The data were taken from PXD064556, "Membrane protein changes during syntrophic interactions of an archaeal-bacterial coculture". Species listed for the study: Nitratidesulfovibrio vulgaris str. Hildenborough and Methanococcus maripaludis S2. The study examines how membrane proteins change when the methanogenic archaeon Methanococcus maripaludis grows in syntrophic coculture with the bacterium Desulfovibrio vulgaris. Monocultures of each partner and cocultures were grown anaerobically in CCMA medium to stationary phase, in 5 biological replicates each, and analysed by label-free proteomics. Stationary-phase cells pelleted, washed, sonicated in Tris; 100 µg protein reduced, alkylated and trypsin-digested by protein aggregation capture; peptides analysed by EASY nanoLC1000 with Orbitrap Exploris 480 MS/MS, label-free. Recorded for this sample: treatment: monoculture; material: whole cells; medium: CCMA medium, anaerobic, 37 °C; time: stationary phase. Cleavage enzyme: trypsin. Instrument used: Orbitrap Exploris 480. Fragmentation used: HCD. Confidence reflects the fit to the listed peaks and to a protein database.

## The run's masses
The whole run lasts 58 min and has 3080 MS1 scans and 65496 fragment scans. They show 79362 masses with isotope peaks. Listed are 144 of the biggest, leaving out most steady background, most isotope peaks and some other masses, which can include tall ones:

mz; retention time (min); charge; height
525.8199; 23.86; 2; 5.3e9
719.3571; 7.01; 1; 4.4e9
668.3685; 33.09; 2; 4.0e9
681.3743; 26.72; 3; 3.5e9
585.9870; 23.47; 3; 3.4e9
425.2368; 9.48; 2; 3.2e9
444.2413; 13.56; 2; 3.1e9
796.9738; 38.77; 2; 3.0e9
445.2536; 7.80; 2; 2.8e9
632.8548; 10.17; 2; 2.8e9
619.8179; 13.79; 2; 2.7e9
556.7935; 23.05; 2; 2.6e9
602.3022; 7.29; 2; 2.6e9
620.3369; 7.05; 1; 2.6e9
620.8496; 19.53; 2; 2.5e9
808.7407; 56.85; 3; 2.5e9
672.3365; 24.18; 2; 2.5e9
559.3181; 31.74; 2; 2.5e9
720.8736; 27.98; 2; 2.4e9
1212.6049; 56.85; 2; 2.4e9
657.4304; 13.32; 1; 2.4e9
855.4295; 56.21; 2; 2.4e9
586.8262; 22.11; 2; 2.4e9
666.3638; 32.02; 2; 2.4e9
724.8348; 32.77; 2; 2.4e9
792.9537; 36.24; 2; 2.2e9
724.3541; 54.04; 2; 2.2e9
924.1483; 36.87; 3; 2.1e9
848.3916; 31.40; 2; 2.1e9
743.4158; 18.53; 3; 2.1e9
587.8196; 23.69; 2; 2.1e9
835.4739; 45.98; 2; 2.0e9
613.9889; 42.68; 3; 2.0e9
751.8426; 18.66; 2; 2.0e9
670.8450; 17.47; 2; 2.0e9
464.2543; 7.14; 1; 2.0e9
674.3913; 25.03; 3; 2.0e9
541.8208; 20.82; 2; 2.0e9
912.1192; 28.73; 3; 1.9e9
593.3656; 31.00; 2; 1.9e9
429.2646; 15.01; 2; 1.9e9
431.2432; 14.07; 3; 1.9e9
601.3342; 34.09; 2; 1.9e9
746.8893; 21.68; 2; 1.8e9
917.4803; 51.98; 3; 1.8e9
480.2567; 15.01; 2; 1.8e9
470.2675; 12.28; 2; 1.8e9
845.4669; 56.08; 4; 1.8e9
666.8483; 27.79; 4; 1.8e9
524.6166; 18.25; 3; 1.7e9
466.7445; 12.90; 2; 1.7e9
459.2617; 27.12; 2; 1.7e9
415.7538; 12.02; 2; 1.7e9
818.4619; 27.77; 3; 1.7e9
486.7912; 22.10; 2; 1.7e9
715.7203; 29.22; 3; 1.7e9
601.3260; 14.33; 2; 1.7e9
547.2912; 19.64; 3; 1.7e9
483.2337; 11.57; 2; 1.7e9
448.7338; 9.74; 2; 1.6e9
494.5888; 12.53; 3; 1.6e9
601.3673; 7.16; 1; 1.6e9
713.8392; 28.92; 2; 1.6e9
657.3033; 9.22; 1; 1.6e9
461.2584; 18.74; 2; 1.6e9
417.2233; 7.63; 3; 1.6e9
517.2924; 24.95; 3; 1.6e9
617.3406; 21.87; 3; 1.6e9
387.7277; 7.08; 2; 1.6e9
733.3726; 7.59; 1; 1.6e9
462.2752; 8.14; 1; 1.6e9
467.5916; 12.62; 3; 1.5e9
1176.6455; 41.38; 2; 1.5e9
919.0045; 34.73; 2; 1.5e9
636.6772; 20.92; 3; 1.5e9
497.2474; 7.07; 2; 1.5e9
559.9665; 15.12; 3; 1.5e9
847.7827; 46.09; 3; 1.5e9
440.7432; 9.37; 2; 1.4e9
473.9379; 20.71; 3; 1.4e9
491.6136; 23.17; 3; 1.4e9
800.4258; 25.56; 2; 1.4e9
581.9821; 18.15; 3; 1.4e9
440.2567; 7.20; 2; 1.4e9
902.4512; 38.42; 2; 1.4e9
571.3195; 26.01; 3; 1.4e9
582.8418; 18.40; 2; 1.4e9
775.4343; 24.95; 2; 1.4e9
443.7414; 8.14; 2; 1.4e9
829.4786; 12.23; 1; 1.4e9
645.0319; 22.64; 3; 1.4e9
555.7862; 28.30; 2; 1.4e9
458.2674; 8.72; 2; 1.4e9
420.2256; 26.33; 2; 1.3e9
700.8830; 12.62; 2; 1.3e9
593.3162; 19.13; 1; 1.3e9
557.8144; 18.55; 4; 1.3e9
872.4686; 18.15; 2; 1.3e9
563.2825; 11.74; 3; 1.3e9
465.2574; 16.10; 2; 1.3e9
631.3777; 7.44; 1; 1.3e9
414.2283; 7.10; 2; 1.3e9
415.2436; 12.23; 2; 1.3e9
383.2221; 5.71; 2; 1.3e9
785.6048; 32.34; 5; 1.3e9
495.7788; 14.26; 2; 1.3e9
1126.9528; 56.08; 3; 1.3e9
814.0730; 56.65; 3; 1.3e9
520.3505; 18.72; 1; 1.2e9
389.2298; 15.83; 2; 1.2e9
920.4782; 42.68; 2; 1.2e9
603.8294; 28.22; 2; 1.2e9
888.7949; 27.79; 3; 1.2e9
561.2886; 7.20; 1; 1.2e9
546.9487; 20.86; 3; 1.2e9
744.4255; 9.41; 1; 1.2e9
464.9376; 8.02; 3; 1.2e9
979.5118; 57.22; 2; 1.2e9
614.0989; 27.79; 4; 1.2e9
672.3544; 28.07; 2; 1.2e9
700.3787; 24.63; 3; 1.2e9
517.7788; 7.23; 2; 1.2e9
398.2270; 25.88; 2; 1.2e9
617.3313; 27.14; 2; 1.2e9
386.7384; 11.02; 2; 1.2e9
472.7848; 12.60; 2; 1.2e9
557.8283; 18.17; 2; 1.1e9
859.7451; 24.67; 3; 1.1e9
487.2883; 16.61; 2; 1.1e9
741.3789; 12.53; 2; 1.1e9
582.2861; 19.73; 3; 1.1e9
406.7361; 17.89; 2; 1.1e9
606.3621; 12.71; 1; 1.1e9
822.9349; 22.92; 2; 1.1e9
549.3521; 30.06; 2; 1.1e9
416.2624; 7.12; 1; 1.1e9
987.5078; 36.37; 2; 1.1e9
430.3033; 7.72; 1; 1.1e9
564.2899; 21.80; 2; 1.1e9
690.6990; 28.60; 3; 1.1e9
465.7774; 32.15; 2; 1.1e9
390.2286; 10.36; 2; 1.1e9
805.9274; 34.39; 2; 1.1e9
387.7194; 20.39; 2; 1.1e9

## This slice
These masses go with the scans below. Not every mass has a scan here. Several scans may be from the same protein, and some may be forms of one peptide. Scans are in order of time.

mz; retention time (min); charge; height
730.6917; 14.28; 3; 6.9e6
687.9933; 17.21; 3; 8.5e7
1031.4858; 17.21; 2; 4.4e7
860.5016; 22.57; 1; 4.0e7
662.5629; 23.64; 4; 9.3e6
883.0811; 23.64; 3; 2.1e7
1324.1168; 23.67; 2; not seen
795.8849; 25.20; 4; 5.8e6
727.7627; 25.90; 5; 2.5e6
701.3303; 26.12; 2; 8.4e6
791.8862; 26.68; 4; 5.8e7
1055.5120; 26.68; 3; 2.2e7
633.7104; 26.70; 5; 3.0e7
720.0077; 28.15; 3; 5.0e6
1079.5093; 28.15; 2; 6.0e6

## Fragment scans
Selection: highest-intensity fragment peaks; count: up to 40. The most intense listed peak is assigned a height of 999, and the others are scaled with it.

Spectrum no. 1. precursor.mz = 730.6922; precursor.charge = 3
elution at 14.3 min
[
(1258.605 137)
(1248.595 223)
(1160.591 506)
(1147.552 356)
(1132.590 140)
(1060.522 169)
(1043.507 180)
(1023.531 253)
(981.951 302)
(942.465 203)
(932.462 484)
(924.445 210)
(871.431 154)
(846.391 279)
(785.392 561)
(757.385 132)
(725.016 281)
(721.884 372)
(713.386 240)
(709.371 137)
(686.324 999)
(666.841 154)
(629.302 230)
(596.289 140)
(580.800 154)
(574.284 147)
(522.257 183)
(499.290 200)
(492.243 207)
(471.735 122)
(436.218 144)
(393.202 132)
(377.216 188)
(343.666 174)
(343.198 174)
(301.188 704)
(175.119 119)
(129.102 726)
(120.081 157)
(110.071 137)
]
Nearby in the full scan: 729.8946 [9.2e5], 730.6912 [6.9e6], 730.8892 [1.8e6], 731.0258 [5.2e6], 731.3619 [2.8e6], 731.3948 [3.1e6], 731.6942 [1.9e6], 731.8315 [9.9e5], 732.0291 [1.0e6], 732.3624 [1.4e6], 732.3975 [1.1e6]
Peak labels: 175.119 y1; 377.216 y3; 492.243 y4; 629.302 y5; 686.324 y6; 343.666 y6++; 785.392 y7; 393.202 y7++; 932.462 y8; 1060.522 y9; 1147.552 y10; 574.284 y10++; 1248.595 y11; 846.391 y16++; 924.445 y18++; 981.951 y19++; 343.198 b3; 499.290 b5; 757.385 b8; 871.431 b9; 436.218 b9++; 942.465 b10; 471.735 b10++; 1043.507 b11; 522.257 b11++; 1258.605 b13; 725.016 prec-NH3+++; 110.071 H immonium; 120.081 F immonium
Interpretation: KVDGVSGNNATSQFVGHDTTR (99%)
Protein: Small ribosomal subunit protein eS1 (rps3ae, Q6LZG0)

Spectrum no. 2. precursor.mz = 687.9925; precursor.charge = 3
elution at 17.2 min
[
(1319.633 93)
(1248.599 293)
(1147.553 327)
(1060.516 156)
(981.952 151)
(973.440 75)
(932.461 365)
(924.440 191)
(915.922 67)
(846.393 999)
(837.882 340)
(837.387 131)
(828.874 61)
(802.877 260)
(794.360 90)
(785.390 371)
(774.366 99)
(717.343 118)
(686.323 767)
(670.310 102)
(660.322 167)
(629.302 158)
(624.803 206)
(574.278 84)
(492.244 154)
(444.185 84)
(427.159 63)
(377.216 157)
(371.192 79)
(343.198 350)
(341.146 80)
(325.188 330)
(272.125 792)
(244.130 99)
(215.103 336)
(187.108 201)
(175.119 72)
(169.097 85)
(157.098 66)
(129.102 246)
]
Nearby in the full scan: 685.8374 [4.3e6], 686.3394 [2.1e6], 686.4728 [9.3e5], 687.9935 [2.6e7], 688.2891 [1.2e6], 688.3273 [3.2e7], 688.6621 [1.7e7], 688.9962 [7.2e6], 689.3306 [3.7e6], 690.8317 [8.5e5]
Compared with scan 1, the neutral mass is about 128.10 Da lighter. Recurring here: scan 1's y8, y9, y10, y10++, y11, y16++, y18++ and y19++. Shifted by that mass: scan 1's b3 to 215.103 (b2 here), b5 to 371.192 (b4 here).
Peak labels: 175.119 y1; 377.216 y3; 492.244 y4; 686.323 y6; 785.390 y7; 932.461 y8; 1060.516 y9; 1147.553 y10; 574.278 y10++; 1248.599 y11; 624.803 y11++; 1319.633 y12; 660.322 y12++; 717.343 y13++; 774.366 y14++; 802.877 y15++; 846.393 y16++; 924.440 y18++; 981.952 y19++; 215.103 b2; 272.125 b3; 371.192 b4; 794.360 y15-NH3++; 837.387 y16-H2O++; 837.882 y16-NH3++; 915.922 y18-NH3++; 973.440 y19-NH3++; 187.108 a2; 244.130 a3; 343.198 a4; 129.102 int. GV-CO; 157.098 int. GV
Interpretation: VDGVSGNNATSQFVGHDTTR (99%)
Protein: Small ribosomal subunit protein eS1 (rps3ae, Q6LZG0)

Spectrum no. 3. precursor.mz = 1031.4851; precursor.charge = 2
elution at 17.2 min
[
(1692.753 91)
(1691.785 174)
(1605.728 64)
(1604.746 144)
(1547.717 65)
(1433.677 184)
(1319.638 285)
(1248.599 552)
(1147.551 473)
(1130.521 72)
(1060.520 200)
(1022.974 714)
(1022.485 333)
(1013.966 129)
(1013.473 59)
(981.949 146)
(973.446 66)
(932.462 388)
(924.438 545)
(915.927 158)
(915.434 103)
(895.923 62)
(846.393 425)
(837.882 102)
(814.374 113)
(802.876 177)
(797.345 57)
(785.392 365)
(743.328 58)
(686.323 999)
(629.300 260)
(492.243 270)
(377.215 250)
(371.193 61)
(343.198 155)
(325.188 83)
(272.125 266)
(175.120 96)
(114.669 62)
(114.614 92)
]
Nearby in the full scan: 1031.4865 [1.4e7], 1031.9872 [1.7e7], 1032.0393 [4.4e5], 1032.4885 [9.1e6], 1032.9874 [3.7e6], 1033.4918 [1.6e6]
Same neutral mass as scan 2, at another charge and at about the same time. Shared peaks include that scan's y9, y10, y11, y12, y15++, y16++, y18++ and y19++.
Peak labels: 175.120 y1; 377.215 y3; 492.243 y4; 686.323 y6; 785.392 y7; 932.462 y8; 1060.520 y9; 1147.551 y10; 1248.599 y11; 1319.638 y12; 1547.717 y14; 1604.746 y15; 802.876 y15++; 1691.785 y16; 846.393 y16++; 895.923 y17++; 924.438 y18++; 981.949 y19++; 272.125 b3; 371.193 b4; 743.328 b8; 814.374 b9; 1130.521 b12; 1433.677 b15; 837.882 y16-NH3++; 915.927 y18-NH3++; 973.446 y19-NH3++; 797.345 b9-NH3; 343.198 a4; 1022.485 prec-H2O++; 1022.974 prec-NH3++
Interpretation: VDGVSGNNATSQFVGHDTTR (99%)
Protein: Small ribosomal subunit protein eS1 (rps3ae, Q6LZG0)

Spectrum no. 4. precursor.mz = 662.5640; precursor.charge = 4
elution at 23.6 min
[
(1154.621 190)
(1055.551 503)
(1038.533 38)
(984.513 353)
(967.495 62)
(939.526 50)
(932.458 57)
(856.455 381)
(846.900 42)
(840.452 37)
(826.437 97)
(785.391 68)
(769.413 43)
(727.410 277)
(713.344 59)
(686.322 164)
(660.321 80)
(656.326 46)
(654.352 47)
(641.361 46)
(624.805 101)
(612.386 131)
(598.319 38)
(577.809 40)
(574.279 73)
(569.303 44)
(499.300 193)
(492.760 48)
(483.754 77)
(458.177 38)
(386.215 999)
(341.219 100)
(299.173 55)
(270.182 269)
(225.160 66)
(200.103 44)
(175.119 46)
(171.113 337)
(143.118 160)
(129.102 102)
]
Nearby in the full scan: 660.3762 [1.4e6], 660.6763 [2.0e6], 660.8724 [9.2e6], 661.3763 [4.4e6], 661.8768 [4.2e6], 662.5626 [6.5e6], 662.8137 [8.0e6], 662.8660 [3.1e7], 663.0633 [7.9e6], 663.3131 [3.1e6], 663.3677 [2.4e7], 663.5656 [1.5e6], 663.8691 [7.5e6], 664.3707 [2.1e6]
Compared with scan 1, this peptide measures about 457.17 Da heavier. Recurring here: scan 1's y1, y6, y7, y8 and y10++.
Peak labels: 175.119 y1; 686.322 y6; 785.391 y7; 932.458 y8; 574.279 y10++; 624.805 y11++; 660.321 y12++; 458.177 b3
Interpretation: M[+15.9949]YFKVDGVSGNNATSQFVGHDTTR (90%)
Protein: Small ribosomal subunit protein eS1 (rps3ae, Q6LZG0)
Probable second peptide in the scan: AVVAQEDLIPNR (2+, m/z 662.87): 171.113 b2; 270.182 b3; 341.219 b4; 386.215 y3; 499.300 y4; 598.319 b6; 612.386 y5; 713.344 b7; 727.410 y6; 826.437 b8; 856.455 y7; 984.513 y8; 1055.551 y9; 1154.621 y10

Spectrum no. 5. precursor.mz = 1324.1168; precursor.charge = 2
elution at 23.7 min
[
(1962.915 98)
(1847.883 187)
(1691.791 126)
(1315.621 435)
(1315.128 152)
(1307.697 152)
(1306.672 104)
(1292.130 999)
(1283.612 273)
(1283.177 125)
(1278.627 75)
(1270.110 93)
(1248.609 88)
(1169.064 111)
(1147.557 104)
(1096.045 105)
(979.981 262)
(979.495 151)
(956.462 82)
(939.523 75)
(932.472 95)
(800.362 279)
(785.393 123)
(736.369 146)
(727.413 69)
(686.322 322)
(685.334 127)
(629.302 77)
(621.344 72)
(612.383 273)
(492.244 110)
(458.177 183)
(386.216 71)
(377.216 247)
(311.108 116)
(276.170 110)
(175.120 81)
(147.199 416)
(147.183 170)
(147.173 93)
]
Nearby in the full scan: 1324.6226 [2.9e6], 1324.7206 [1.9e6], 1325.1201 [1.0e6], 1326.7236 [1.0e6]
The same neutral mass as scan 4, in a different charge state and at about the same time. Recurring here: scan 4's b3, y1, y6, y7 and y8.
Peak labels: 175.120 y1; 276.170 y2; 377.216 y3; 492.244 y4; 629.302 y5; 686.322 y6; 785.393 y7; 932.472 y8; 1147.557 y10; 1248.609 y11; 1691.791 y16; 1847.883 y18; 1962.915 y19; 1169.064 y22++; 311.108 b2; 458.177 b3; 685.334 b5; 800.362 b6; 956.462 b8; 621.344 b5-CH4SO; 736.369 b6-CH4SO; 979.495 b9-CH4SO; 1292.130 prec-CH4SO++; 1315.128 prec-H2O++; 1315.621 prec-NH3++
Interpretation: M[+15.9949]YFKVDGVSGNNATSQFVGHDTTR (99%)
Protein: Small ribosomal subunit protein eS1 (rps3ae, Q6LZG0)

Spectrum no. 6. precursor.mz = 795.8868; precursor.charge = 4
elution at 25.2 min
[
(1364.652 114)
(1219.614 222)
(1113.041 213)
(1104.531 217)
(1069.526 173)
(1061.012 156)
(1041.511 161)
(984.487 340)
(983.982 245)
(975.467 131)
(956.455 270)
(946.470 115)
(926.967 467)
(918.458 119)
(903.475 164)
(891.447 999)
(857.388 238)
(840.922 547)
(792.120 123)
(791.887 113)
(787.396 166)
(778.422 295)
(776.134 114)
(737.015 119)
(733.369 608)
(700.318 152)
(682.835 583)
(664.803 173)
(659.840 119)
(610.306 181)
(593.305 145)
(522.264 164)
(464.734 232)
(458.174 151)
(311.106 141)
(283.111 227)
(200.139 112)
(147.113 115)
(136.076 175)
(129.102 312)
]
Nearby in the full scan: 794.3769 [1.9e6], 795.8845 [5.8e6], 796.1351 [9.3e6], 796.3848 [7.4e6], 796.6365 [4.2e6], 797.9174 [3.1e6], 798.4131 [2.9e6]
Against scan 4, the neutral mass is about 533.29 Da heavier. The peaks in common include scan 4's b3. Shifted by that mass, divided by the ion's charge: that scan's y6 to 1219.614 (y10 here), y10++ to 840.922 (y14++ here), y11++ to 891.447 (y15++ here), y12++ to 926.967 (y16++ here).
Peak labels: 147.113 y1; 1219.614 y10; 610.306 y10++; 659.840 y11++; 733.369 y12++; 840.922 y14++; 891.447 y15++; 926.967 y16++; 983.982 y17++; 1069.526 y19++; 1113.041 y20++; 311.106 b2; 458.174 b3; 857.388 b7; 956.455 b8; 664.803 b12++; 700.318 b13++; 129.102 y1-H2O; 918.458 y16-NH3++; 975.467 y17-NH3++; 1061.012 y19-NH3++; 1104.531 y20-NH3++; 283.111 a2; 136.076 Y immonium; 984.487 y17++ 13C
Interpretation: M[+15.9949]YFKVDGVSGNNATSQFVGHDTTREYLK (90%)
Protein: Small ribosomal subunit protein eS1 (rps3ae, Q6LZG0)

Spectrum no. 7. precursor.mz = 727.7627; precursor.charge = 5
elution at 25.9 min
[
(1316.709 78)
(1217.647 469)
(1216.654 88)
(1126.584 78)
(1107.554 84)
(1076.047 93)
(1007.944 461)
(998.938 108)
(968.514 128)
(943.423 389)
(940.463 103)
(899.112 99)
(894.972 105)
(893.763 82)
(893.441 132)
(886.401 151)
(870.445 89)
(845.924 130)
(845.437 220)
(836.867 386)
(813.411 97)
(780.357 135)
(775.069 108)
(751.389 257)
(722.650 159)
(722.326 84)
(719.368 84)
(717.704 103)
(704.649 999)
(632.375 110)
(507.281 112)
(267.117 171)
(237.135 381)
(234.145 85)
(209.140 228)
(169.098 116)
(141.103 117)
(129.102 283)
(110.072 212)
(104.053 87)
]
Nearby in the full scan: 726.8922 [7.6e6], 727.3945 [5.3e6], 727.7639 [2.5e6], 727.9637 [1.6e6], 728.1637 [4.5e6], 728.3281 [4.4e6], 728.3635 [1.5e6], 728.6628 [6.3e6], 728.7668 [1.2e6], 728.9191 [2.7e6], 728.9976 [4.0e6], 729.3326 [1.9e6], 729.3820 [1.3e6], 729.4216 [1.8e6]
Peak labels: 845.437 y14++; 894.972 y15++; 968.514 y16++; 1076.047 y18++; 717.704 y18+++; 1126.584 y19++; 751.389 y19+++; 775.069 y20+++; 899.112 y24+++; 940.463 b8; 267.117 a2; 104.053 M immonium; 110.072 H immonium
Interpretation: MYFKVDGVSGNNATSQFVGHDTTREYLKSQVR (60%)
Protein: Small ribosomal subunit protein eS1 (rps3ae, Q6LZG0), if the peptide is right

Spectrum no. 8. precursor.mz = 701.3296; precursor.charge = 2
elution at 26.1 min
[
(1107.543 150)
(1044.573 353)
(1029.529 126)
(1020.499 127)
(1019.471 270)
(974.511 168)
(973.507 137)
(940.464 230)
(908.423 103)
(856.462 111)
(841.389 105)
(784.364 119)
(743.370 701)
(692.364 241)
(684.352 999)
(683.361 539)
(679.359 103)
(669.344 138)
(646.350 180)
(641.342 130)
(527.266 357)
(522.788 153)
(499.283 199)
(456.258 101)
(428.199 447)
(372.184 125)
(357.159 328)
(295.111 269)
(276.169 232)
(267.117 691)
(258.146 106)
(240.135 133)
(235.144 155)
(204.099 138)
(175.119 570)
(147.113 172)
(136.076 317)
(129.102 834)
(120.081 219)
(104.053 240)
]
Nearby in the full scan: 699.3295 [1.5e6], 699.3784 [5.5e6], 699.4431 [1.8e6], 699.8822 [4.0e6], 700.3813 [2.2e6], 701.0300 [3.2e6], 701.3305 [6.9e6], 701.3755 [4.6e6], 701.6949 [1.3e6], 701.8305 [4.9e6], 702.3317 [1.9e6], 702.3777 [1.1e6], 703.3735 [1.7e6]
Peak labels: 204.099 y2; 1107.543 y11; 295.111 b2; 669.344 b5; 784.364 b6; 841.389 b7; 940.464 b8; 267.117 a2; 104.053 M immonium; 120.081 F immonium; 136.076 Y immonium
Interpretation: MYFKVDGVSGNNA (90%)
Protein: Small ribosomal subunit protein eS1 (rps3ae, Q6LZG0)

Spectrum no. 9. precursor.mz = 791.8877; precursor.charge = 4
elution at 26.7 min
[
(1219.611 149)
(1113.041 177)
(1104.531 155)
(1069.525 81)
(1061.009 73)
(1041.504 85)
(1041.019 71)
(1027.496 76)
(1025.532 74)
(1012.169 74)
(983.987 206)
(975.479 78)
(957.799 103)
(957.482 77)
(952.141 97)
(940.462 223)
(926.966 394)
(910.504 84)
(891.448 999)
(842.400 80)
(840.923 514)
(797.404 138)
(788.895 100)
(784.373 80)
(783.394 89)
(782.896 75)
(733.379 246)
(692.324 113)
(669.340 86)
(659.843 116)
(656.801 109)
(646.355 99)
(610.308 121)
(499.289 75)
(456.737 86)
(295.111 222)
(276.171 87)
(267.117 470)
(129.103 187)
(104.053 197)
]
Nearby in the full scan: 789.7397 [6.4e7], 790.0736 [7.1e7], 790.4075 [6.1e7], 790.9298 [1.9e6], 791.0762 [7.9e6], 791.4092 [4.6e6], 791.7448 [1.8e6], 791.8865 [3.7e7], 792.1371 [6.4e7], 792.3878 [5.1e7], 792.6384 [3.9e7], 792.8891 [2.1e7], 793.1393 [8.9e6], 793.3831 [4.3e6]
Relative to scan 6, the neutral mass is about 16.00 Da lighter. The peaks in common include scan 6's y11++, y12++, y14++, y15++, y16++, y17++, y19++ and y20++. Moved by the same mass, divided by the ion's charge: that scan's b2 to 295.111, b8 to 940.462, b12++ to 656.801, b13++ to 692.324.
Peak labels: 910.504 y7; 1025.532 y8; 1219.611 y10; 610.308 y10++; 659.843 y11++; 733.379 y12++; 797.404 y13++; 840.923 y14++; 891.448 y15++; 926.966 y16++; 983.987 y17++; 1041.019 y18++; 1069.525 y19++; 1113.041 y20++; 957.482 y26+++; 295.111 b2; 669.340 b5; 784.373 b6; 940.462 b8; 1027.496 b9; 656.801 b12++; 692.324 b13++; 129.103 y1-H2O; 788.895 y13-NH3++; 975.479 y17-NH3++; 1061.009 y19-NH3++; 1104.531 y20-NH3++; 267.117 a2; 276.171 int. FK; 104.053 M immonium
Interpretation: MYFKVDGVSGNNATSQFVGHDTTREYLK (99%)
Protein: Small ribosomal subunit protein eS1 (rps3ae, Q6LZG0)

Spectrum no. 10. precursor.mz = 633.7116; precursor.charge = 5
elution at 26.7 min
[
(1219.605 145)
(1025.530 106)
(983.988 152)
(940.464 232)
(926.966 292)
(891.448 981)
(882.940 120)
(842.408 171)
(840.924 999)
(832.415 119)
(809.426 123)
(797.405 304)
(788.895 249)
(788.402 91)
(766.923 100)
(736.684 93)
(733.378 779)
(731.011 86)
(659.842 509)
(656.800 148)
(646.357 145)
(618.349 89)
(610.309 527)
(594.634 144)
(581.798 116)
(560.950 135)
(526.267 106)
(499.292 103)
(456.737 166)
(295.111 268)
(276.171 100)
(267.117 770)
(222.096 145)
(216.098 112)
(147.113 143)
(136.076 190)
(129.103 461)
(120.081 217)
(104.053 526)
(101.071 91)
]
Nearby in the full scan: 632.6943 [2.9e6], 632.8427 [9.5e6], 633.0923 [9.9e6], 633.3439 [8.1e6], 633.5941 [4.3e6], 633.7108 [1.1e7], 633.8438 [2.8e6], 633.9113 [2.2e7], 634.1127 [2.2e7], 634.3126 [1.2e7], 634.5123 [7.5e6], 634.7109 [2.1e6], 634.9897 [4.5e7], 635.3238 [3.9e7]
Same neutral mass as scan 9, in a different charge state and at about the same time. Shared peaks include that scan's y10++, y11++, y12++, y13++, y14++, y15++, y16++ and y17++.
Peak labels: 147.113 y1; 1025.530 y8; 581.798 y9++; 1219.605 y10; 610.309 y10++; 659.842 y11++; 733.378 y12++; 797.405 y13++; 840.924 y14++; 560.950 y14+++; 891.448 y15++; 594.634 y15+++; 926.966 y16++; 983.988 y17++; 295.111 b2; 940.464 b8; 656.800 b12++; 129.103 y1-H2O; 788.402 y13-H2O++; 788.895 y13-NH3++; 832.415 y14-NH3++; 882.940 y15-NH3++; 267.117 a2; 216.098 int. SQ; 276.171 int. FK; 101.071 Q immonium; 104.053 M immonium; 120.081 F immonium; 136.076 Y immonium
Interpretation: MYFKVDGVSGNNATSQFVGHDTTREYLK (90%)
Protein: Small ribosomal subunit protein eS1 (rps3ae, Q6LZG0)

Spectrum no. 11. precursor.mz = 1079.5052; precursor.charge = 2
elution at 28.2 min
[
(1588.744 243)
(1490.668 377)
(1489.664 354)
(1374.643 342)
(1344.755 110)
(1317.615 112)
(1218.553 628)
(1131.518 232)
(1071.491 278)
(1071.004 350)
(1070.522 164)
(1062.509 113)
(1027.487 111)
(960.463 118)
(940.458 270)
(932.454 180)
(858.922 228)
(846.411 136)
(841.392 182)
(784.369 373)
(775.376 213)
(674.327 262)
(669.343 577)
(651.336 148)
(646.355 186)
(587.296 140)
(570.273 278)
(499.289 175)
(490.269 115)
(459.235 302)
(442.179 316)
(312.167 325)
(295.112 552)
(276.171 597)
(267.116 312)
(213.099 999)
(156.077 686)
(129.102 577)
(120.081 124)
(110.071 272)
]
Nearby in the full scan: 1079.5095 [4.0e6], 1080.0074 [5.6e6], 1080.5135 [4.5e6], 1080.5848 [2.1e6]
Against scan 8, this peptide measures about 756.35 Da heavier. The peaks in common include scan 8's b2, b5, b6, b7 and b8. Shifted by that mass: that scan's y2 to 960.463 (y9 here).
Peak labels: 156.077 y1; 213.099 y2; 312.167 y3; 459.235 y4; 587.296 y5; 674.327 y6; 775.376 y7; 846.411 y8; 960.463 y9; 1131.518 y11; 1218.553 y12; 1317.615 y13; 1374.643 y14; 1489.664 y15; 1588.744 y16; 858.922 y17++; 932.454 y18++; 295.112 b2; 442.179 b3; 570.273 b4; 669.343 b5; 784.369 b6; 841.392 b7; 940.458 b8; 1027.487 b9; 651.336 b5-H2O; 267.116 a2; 1071.004 prec-NH3++; 276.171 int. FK; 490.269 int. FKVD; 110.071 H immonium; 120.081 F immonium; 1490.668 y15 13C
Interpretation: MYFKVDGVSGNNATSQFVGH (99%)
Protein: Small ribosomal subunit protein eS1 (rps3ae, Q6LZG0)

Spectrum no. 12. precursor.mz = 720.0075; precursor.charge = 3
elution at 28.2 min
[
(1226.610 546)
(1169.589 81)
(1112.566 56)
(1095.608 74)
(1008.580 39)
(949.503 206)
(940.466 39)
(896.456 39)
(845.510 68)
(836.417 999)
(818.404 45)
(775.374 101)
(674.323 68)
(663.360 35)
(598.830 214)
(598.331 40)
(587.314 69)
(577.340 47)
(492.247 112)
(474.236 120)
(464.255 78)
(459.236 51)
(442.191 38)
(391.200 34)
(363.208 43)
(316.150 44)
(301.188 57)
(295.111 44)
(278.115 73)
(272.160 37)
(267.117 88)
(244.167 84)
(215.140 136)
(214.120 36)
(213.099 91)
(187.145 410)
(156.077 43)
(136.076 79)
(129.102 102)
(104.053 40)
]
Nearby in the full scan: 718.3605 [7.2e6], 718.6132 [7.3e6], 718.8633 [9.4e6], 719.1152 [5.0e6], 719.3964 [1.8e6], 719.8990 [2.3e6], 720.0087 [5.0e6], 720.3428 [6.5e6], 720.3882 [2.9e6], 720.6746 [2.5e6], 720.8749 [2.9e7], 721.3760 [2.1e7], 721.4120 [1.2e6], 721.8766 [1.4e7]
Same neutral mass as scan 11, at another charge and at about the same time. The peaks in common include scan 11's b2, b8, y1, y2, y4, y6 and y7.
Peak labels: 156.077 y1; 213.099 y2; 459.236 y4; 674.323 y6; 775.374 y7; 295.111 b2; 940.466 b8; 267.117 a2; 104.053 M immonium; 136.076 Y immonium
Interpretation: MYFKVDGVSGNNATSQFVGH (90%)
Protein: Small ribosomal subunit protein eS1 (rps3ae, Q6LZG0)

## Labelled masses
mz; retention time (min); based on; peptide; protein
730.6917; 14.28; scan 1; KVDGVSGNNATSQFVGHDTTR; rps3ae
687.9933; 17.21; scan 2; VDGVSGNNATSQFVGHDTTR; rps3ae
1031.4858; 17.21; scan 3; VDGVSGNNATSQFVGHDTTR; rps3ae
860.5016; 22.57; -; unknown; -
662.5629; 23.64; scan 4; M[+15.9949]YFKVDGVSGNNATSQFVGHDTTR; rps3ae
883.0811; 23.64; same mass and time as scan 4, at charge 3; M[+15.9949]YFKVDGVSGNNATSQFVGHDTTR; rps3ae
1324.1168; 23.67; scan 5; M[+15.9949]YFKVDGVSGNNATSQFVGHDTTR; rps3ae
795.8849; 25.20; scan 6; M[+15.9949]YFKVDGVSGNNATSQFVGHDTTREYLK; rps3ae
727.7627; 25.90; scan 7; MYFKVDGVSGNNATSQFVGHDTTREYLKSQVR (uncertain); rps3ae, if the peptide is right
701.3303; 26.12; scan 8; MYFKVDGVSGNNA; rps3ae
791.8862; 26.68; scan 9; MYFKVDGVSGNNATSQFVGHDTTREYLK; rps3ae
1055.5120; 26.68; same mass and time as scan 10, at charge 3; MYFKVDGVSGNNATSQFVGHDTTREYLK; rps3ae
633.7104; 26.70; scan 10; MYFKVDGVSGNNATSQFVGHDTTREYLK; rps3ae
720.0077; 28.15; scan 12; MYFKVDGVSGNNATSQFVGH; rps3ae
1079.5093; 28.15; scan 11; MYFKVDGVSGNNATSQFVGH; rps3ae

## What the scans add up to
- Scans 1, 2, 3, 4, 5, 6, 8, 9, 10, 11 and 12: 6 peptides of Small ribosomal subunit protein eS1 (rps3ae, Q6LZG0). These scans cover residues 72-99 of its 225 residues. Scan 7 may belong here too.